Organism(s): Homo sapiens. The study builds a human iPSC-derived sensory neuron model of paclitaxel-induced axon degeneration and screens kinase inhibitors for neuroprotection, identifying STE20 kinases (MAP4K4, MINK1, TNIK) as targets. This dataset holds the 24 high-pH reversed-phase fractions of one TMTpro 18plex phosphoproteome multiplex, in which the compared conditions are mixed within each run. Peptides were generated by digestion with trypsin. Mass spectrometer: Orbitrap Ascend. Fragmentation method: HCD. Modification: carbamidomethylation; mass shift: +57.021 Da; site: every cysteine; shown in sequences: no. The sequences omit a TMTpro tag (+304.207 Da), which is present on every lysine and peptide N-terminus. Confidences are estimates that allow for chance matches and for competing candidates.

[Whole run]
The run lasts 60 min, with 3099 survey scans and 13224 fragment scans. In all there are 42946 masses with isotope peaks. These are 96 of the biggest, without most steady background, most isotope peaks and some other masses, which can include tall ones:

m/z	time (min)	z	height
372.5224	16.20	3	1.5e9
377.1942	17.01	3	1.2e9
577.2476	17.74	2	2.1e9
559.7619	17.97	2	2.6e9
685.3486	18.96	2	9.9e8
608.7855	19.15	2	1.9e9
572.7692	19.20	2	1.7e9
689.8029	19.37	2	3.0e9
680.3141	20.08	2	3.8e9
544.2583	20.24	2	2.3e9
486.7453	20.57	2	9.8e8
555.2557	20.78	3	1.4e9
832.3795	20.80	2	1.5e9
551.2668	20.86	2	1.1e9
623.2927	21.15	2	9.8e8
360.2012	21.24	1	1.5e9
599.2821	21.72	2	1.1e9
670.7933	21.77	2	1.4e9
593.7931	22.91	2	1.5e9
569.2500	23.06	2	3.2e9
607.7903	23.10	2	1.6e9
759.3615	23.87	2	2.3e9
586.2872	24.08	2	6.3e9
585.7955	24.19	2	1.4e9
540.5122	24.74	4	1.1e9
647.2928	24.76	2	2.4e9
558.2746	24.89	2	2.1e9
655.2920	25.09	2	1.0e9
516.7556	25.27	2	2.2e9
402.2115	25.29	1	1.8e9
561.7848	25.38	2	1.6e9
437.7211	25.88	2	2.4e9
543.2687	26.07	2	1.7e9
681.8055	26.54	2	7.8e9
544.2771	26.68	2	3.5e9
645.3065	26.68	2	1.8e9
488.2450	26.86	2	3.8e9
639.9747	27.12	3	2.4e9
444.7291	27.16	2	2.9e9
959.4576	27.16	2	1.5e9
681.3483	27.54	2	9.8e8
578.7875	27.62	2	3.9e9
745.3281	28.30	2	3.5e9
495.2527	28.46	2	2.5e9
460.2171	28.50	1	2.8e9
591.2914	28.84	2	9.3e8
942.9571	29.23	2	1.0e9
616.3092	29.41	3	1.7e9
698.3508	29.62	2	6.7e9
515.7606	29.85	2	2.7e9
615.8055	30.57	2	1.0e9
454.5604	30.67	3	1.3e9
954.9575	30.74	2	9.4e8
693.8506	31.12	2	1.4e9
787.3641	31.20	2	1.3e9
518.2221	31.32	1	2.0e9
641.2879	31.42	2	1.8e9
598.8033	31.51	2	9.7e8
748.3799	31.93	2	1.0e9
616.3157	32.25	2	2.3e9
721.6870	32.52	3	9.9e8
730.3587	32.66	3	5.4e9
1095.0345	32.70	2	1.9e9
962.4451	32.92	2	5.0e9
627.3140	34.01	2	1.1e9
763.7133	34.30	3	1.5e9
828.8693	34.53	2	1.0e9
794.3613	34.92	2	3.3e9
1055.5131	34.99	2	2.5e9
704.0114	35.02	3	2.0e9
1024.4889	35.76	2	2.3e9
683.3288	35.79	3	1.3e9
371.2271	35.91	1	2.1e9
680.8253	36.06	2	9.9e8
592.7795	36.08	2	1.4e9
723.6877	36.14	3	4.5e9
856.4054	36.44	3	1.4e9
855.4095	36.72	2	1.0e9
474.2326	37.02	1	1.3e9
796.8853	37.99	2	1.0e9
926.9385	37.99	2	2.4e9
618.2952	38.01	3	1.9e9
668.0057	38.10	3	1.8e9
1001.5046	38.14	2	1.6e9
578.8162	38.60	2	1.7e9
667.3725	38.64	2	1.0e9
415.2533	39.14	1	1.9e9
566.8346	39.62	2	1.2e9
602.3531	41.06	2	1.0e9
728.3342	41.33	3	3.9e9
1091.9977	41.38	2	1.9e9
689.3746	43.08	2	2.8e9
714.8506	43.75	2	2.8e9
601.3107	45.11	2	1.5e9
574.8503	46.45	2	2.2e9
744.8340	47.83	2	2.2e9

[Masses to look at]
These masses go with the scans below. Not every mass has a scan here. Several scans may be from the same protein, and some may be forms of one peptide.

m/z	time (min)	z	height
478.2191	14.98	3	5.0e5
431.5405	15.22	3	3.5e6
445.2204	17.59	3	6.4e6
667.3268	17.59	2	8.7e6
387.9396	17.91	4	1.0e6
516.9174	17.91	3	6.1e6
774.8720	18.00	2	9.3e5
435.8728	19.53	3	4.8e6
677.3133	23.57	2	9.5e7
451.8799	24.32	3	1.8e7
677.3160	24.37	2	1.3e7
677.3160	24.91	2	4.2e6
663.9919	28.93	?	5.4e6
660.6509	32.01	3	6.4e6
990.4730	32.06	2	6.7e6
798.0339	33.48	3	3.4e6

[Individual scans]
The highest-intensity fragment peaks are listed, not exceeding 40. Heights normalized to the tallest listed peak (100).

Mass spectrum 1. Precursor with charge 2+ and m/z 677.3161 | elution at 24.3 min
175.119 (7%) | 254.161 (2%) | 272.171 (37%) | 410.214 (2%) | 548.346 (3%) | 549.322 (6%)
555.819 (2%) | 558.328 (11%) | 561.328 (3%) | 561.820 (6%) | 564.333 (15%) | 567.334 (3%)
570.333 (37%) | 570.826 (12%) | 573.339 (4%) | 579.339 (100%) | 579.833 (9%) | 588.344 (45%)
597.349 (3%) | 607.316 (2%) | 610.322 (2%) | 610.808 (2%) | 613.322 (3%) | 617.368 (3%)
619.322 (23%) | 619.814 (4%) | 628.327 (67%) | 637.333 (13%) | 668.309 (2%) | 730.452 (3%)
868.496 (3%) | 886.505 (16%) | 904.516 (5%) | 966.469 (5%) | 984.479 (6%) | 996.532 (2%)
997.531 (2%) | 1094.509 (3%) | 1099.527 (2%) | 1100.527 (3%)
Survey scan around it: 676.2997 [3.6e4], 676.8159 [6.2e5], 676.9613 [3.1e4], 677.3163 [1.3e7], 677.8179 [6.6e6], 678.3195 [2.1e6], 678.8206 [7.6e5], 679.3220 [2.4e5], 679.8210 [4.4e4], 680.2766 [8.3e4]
Assigned peaks: precursor-H3PO4²⁺ 628.327, y2 272.171, y1 175.119, b6-H3PO4 984.479, b3-H3PO4 617.368, b2 548.346, b4-H3PO4 730.452, y2-H2O 254.161, precursor-H2O²⁺ 668.309
Rank 1: SRS[Phospho]LSS[Phospho]PR 0.75; SRSLS[Phospho]S[Phospho]PR 0.15; S[Phospho]RSLSS[Phospho]PR 0.10
Same sequence; the site is what is uncertain.
Source protein: Serine/arginine repetitive matrix protein 2 (SRRM2, Q9UQ35)

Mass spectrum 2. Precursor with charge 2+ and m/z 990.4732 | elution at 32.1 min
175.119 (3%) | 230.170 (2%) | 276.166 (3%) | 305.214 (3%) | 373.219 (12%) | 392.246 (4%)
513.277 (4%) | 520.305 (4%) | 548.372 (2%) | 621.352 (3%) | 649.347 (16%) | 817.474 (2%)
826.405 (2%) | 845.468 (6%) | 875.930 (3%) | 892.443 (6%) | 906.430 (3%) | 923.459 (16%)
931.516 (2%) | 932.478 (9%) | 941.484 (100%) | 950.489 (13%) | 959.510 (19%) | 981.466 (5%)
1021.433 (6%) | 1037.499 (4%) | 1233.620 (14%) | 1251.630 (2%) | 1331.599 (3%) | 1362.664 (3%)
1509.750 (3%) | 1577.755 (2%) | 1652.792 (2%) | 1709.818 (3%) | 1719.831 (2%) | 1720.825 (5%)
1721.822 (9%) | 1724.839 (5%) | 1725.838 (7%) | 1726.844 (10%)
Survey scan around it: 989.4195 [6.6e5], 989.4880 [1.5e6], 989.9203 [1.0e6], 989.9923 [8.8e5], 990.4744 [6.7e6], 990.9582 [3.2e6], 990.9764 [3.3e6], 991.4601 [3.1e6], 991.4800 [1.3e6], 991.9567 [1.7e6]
Assigned peaks: precursor-H3PO4²⁺ 941.484, b6 959.510, b3 649.347, y9-H3PO4 923.459, y12-H3PO4 1233.620, y3 373.219, b5 845.468, y9 1021.433, precursor-H2O²⁺ 981.466, y5-H3PO4 513.277, b1 392.246, y10-H3PO4 1037.499, b2 520.305, a3 621.352, y1 175.119, b12-H3PO4 1509.750, y12 1331.599, tag ion 305.214, y13-H3PO4 1362.664, y2 276.166, a6 931.516, a5 817.474, y8-H3PO4 826.405
Rank 1: SQEPVNPPSEAS[Phospho]PTR 0.98
Source protein: Serine/arginine repetitive matrix protein 2 (SRRM2, Q9UQ35)

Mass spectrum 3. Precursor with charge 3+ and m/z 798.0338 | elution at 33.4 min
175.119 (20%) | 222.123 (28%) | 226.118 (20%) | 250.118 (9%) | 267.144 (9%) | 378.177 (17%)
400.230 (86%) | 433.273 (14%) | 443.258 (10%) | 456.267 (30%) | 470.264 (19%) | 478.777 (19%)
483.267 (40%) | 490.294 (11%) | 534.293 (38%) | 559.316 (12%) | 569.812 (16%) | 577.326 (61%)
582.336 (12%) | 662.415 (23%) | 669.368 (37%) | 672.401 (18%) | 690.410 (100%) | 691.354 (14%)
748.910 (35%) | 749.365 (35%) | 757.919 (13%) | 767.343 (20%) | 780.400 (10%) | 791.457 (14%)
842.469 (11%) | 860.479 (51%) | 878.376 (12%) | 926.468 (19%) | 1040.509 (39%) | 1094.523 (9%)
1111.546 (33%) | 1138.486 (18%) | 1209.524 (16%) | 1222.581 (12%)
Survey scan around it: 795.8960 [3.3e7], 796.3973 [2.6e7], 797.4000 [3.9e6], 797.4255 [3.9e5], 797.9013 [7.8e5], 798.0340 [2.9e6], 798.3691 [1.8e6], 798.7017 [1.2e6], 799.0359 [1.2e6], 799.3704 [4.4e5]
Assigned peaks: b4 690.410, y3 400.230, b3 577.326, b6-H3PO4 860.479, y4-H3PO4 483.267, y9-H3PO4 1040.509, y6-H3PO4 669.368, y10-H3PO4 1111.546, a4 662.415, y6 767.343, y1 175.119, int. PQ 226.118, y8-H3PO4 926.468, b4-H2O 672.401, y9 1138.486, y10 1209.524, b1 433.273, b5 791.457, y5-H3PO4 582.336, b3-H2O 559.316, y7-NH3 878.376, b2 490.294
Rank 1: QGSITS[Phospho]PQANEQSVT[Phospho]PQR 0.99
Source protein: Serine/arginine repetitive matrix protein 2 (SRRM2, Q9UQ35)

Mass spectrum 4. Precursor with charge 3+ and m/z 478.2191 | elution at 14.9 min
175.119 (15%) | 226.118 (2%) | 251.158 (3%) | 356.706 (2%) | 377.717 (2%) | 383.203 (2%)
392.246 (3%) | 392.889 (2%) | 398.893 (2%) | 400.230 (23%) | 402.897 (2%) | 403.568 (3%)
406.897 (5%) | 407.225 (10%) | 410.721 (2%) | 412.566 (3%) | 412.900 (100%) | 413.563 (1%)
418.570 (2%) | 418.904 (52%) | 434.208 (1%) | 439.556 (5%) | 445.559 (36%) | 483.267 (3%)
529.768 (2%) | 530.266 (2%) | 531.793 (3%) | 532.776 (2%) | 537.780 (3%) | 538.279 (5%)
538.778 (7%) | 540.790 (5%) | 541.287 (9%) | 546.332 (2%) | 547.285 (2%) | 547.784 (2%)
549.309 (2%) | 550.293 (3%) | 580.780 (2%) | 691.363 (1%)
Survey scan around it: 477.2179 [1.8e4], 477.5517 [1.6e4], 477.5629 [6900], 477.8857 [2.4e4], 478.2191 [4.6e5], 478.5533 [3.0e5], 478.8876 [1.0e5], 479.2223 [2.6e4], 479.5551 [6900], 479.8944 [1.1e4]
Assigned peaks: precursor-H3PO4³⁺ 445.559, y3 400.230, y1 175.119, y4-H3PO4 483.267, b1 392.246, b4-H3PO4²⁺ 377.717, y3-NH3 383.203, b7-H3PO4²⁺ 580.780
Rank 1: SHS[Phospho]RT[Phospho]PQR 0.70; S[Phospho]HSRT[Phospho]PQR 0.25
Same sequence; the site is what is uncertain.
Source protein: Serine/arginine repetitive matrix protein 2 (SRRM2, Q9UQ35)

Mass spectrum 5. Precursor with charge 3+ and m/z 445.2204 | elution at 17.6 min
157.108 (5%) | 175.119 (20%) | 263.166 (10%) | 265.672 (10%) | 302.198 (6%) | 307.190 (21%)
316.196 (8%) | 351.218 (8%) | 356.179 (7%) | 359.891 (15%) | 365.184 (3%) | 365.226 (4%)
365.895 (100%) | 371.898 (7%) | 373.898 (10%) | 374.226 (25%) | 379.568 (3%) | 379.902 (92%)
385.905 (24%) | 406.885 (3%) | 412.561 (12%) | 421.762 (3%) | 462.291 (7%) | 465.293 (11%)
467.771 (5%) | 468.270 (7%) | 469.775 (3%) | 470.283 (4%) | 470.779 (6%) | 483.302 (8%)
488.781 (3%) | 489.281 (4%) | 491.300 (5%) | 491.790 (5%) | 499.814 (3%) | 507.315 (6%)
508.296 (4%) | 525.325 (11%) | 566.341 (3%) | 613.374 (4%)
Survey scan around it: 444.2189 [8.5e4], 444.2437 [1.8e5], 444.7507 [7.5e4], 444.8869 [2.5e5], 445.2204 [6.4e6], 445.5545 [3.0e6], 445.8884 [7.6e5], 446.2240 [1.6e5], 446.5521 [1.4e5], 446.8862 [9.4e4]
Assigned peaks: y1 175.119, precursor-H3PO4³⁺ 412.561, y4 525.325, b2-H3PO4²⁺ 265.672, y4²⁺ 263.166, b3-H3PO4²⁺ 356.179, y4-H2O 507.315, y1-H2O 157.108, y4-NH3 508.296
Rank 1: S[Phospho]RT[Phospho]PPRR 0.90
Source protein: Serine/arginine repetitive matrix protein 2 (SRRM2, Q9UQ35) (or a close relative)

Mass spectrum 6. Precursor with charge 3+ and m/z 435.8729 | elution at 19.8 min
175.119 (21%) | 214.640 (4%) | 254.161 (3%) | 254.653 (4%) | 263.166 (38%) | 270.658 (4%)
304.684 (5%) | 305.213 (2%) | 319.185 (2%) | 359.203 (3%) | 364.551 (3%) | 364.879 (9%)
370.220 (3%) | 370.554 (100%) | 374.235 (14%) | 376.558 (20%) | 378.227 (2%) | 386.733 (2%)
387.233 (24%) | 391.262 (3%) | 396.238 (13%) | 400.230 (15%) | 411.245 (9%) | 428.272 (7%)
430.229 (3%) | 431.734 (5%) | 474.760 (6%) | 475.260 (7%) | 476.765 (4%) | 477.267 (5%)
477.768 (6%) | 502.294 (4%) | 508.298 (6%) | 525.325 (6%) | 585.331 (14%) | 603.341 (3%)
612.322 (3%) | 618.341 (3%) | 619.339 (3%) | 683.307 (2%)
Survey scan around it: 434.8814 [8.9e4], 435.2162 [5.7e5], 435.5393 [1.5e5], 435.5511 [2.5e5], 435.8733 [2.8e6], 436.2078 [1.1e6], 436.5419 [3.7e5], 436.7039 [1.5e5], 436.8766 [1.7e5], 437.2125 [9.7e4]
Assigned peaks: y4²⁺ 263.166, y1 175.119, y3-NH3 411.245, y3 428.272, y4-NH3 508.298, y4 525.325, y5-H3PO4²⁺ 304.684, b2-H3PO4 502.294, y4-NH3²⁺ 254.653, y3²⁺ 214.640, b3-H3PO4 683.307, tag ion 305.213
Rank 1: S[Phospho]QT[Phospho]PPRR 0.99
Source protein: Serine/arginine repetitive matrix protein 2 (SRRM2, Q9UQ35)

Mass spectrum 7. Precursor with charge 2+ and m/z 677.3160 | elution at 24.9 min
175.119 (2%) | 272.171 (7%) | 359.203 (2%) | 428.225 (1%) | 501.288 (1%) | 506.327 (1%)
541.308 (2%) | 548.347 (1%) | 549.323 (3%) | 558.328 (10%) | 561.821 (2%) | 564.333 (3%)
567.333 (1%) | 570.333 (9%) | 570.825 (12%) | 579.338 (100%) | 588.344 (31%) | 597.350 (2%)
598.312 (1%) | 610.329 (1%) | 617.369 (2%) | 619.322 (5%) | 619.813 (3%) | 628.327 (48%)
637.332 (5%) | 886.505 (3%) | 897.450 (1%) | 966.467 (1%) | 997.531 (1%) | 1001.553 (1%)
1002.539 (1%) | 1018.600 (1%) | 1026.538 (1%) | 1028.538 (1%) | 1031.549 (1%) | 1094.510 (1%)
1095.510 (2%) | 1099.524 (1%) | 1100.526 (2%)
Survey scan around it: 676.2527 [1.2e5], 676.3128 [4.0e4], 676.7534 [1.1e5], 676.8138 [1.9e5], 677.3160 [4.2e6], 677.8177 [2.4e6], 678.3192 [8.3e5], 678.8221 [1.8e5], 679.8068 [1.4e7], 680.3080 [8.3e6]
Assigned peaks: precursor-H3PO4²⁺ 628.327, y2 272.171, y1 175.119, y3 359.203, y5-H3PO4 541.308, b3-H3PO4 617.369, b5-H3PO4 897.450, b2 548.347, y4-H3PO4 428.225
Rank 1: SRS[Phospho]LS[Phospho]SPR 0.80; S[Phospho]RSLS[Phospho]SPR 0.10; SRS[Phospho]LSS[Phospho]PR 0.05
Same sequence; the site is what is uncertain.
Source protein: Serine/arginine repetitive matrix protein 2 (SRRM2, Q9UQ35)

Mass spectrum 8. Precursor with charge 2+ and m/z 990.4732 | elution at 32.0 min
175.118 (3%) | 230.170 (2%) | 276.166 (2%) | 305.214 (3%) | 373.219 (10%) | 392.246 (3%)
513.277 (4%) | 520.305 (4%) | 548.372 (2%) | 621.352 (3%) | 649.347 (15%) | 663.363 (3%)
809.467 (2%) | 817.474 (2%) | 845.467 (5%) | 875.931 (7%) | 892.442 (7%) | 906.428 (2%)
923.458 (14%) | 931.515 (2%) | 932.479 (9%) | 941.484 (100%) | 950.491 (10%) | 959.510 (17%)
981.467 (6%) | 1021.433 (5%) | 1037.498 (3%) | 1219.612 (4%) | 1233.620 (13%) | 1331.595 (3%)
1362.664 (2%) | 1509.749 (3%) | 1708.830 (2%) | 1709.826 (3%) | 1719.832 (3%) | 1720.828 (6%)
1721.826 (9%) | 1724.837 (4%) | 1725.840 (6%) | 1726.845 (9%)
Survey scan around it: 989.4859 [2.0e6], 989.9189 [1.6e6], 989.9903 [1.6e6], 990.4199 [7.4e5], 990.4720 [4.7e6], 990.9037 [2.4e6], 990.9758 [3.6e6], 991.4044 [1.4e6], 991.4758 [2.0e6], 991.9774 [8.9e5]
Same precursor as scan 2 and at about the same time. Recurring here: scan 2's b3, b5, b6, y1, y2, y3, y9 and y12.
Assigned peaks: precursor-H3PO4²⁺ 941.484, b6 959.510, b3 649.347, y9-H3PO4 923.458, y12-H3PO4 1233.620, y3 373.219, precursor-H2O²⁺ 981.467, y9 1021.433, b5 845.467, y5-H3PO4 513.277, b2 520.305, b1 392.246, b12-H3PO4 1509.749, y1 175.118, y12 1331.595, y10-H3PO4 1037.498, a3 621.352, tag ion 305.214, a5 817.474, a6 931.515, y13-H3PO4 1362.664, y2 276.166
Rank 1: SQEPVNPPSEAS[Phospho]PTR 0.95
Source protein: Serine/arginine repetitive matrix protein 2 (SRRM2, Q9UQ35)

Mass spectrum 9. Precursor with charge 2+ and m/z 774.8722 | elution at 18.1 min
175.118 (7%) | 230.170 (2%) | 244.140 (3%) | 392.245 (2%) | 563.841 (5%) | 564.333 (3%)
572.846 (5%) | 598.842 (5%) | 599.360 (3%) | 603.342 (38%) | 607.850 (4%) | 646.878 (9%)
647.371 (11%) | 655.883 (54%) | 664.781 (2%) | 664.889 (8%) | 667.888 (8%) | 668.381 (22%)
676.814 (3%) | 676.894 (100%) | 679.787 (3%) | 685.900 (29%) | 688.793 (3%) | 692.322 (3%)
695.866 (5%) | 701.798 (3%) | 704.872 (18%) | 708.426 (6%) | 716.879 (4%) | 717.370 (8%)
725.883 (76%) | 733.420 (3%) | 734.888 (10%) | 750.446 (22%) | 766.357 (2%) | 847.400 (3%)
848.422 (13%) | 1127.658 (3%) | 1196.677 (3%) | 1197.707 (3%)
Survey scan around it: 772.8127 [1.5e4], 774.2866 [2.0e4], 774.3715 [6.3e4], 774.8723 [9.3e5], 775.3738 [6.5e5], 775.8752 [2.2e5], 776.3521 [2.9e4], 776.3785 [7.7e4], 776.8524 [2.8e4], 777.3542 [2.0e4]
Assigned peaks: precursor-H3PO4²⁺ 725.883, b3-H3PO4 603.342, y6-H3PO4 750.446, y6 848.422, y1 175.118, y2-H3PO4 244.140, precursor-NH3²⁺ 766.357, b1 392.245
Rank 1: SQT[Phospho]PPRRS[Phospho]R 0.98
Source protein: Serine/arginine repetitive matrix protein 2 (SRRM2, Q9UQ35)

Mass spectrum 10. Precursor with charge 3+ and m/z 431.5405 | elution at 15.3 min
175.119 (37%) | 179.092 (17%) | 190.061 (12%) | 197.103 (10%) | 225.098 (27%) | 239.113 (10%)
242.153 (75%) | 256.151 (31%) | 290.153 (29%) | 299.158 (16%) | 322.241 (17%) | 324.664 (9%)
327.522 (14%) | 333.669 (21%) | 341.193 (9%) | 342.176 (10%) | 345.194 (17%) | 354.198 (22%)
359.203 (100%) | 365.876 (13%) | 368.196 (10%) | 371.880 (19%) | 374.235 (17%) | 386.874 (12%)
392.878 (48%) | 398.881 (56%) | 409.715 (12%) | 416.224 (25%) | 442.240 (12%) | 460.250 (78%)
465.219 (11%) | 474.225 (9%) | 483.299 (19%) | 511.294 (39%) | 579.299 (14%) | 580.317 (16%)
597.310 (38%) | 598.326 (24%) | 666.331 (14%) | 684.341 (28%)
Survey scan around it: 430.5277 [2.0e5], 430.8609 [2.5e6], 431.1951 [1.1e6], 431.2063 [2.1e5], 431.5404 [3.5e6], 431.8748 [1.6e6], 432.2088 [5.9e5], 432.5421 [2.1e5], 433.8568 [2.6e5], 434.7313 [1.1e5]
Assigned peaks: y3 359.203, y4 460.250, precursor-H3PO4³⁺ 398.881, b2-H3PO4 511.294, y5 597.310, y1 175.119, b2-H3PO4²⁺ 256.151, y5-H2O²⁺ 290.153, y6 684.341, int. HS 225.098, b3-H3PO4 598.326, y6-H2O²⁺ 333.669, y5²⁺ 299.158, y6-H2O 666.331, y5-H2O 579.299, y4-H2O 442.240, y3-NH3 342.176, int. HT 239.113, int. HS-CO 197.103, b4-H3PO4²⁺ 368.196, y3-H2O 341.193
Rank 1: S[Phospho]HSHTPSR 0.98
Source protein: Serine/arginine repetitive matrix protein 2 (SRRM2, Q9UQ35)

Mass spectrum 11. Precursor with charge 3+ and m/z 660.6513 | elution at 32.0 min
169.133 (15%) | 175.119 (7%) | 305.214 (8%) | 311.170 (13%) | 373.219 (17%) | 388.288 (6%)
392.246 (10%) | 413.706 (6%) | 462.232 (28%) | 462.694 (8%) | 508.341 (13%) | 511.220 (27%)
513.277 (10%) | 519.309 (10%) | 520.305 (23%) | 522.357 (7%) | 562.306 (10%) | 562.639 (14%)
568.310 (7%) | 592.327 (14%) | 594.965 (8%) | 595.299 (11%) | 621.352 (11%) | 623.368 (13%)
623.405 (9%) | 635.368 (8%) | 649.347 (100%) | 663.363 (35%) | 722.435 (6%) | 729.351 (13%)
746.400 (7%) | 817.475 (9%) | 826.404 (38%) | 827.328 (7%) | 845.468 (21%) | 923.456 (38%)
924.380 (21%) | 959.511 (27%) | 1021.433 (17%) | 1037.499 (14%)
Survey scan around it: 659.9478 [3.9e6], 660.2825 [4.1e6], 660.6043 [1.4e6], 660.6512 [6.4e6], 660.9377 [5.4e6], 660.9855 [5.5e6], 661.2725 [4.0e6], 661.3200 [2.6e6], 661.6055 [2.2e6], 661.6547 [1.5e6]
Same neutral mass as scan 2, in a different charge state and at about the same time. Recurring here: scan 2's b1, b2, b3, b5, b6, y1, y3 and y9.
Assigned peaks: b3 649.347, y9-H3PO4 923.456, y8-H3PO4 826.404, y9-H3PO4²⁺ 462.232, y9²⁺ 511.220, b6 959.511, b2 520.305, b5 845.468, y8 924.380, y3 373.219, y9 1021.433, y10-H3PO4 1037.499, y7-H3PO4 729.351, int. PVN 311.170, a3 621.352, y5-H3PO4 513.277, b1 392.246, a5 817.475, y8²⁺ 462.694, tag ion 305.214, y7 827.328, b4 746.400, y1 175.119, y8-H3PO4²⁺ 413.706
Rank 1: SQEPVNPPSEAS[Phospho]PTR 0.98
Source protein: Serine/arginine repetitive matrix protein 2 (SRRM2, Q9UQ35)

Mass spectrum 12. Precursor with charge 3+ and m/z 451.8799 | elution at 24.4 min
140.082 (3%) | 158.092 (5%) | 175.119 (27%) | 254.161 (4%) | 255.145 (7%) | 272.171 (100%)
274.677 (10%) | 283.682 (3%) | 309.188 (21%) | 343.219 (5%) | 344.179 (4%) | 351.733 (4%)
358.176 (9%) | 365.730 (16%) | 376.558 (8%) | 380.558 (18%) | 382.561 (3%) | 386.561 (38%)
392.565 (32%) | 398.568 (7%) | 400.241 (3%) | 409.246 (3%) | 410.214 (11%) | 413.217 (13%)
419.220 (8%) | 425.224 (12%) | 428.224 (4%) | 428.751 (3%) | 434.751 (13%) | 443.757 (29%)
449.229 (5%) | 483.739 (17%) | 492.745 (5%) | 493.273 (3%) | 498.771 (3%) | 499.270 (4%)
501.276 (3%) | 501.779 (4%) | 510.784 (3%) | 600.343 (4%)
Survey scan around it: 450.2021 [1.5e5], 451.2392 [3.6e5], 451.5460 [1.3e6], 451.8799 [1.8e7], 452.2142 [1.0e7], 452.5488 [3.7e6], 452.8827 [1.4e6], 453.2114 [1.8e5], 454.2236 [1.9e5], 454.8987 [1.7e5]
Assigned peaks: y2 272.171, y1 175.119, b3-H3PO4²⁺ 309.188, b4-H3PO4²⁺ 365.730, b2²⁺ 274.677, b3²⁺ 358.176, precursor-H3PO4³⁺ 419.220, y2-NH3 255.145, b6-H3PO4²⁺ 492.745, y1-NH3 158.092, b5-H2O²⁺ 449.229, y2-H2O 254.161, y4-H3PO4 428.224, b5-H3PO4²⁺ 409.246
Rank 1: SRS[Phospho]LSS[Phospho]PR 0.90; S[Phospho]RSLSS[Phospho]PR 0.05
Same sequence; the site is what is uncertain.
Source protein: Serine/arginine repetitive matrix protein 2 (SRRM2, Q9UQ35)

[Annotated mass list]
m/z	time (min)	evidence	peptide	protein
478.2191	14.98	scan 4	SHS[Phospho]RT[Phospho]PQR (site uncertain)	SRRM2
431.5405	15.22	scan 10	S[Phospho]HSHTPSR	SRRM2
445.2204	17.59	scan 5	S[Phospho]RT[Phospho]PPRR	SRRM2 (or a close relative)
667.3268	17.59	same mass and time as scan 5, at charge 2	S[Phospho]RT[Phospho]PPRR	SRRM2 (or a close relative)
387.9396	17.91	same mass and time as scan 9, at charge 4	SQT[Phospho]PPRRS[Phospho]R	SRRM2
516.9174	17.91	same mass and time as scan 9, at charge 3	SQT[Phospho]PPRRS[Phospho]R	SRRM2
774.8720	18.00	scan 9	SQT[Phospho]PPRRS[Phospho]R	SRRM2
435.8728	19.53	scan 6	S[Phospho]QT[Phospho]PPRR	SRRM2
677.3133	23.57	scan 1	SRS[Phospho]LSS[Phospho]PR (site uncertain)	SRRM2
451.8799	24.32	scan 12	SRS[Phospho]LSS[Phospho]PR (site uncertain)	SRRM2
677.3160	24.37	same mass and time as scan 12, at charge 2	SRS[Phospho]LSS[Phospho]PR (site uncertain)	SRRM2
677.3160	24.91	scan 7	SRS[Phospho]LS[Phospho]SPR (site uncertain)	SRRM2
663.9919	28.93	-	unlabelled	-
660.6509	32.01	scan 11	SQEPVNPPSEAS[Phospho]PTR	SRRM2
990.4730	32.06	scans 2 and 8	SQEPVNPPSEAS[Phospho]PTR	SRRM2
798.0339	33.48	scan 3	QGSITS[Phospho]PQANEQSVT[Phospho]PQR	SRRM2

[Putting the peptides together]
- Scans 1, 2, 3, 4, 5, 6, 7, 8, 9, 10, 11 and 12: 8 peptides of Serine/arginine repetitive matrix protein 2 (SRRM2, Q9UQ35). These scans cover residues 387-401, 472-479, 713-720, 759-766, 790-798, 808-814 and 852-869 of its 2752 residues. 1 of the peptides could also come from a close relative.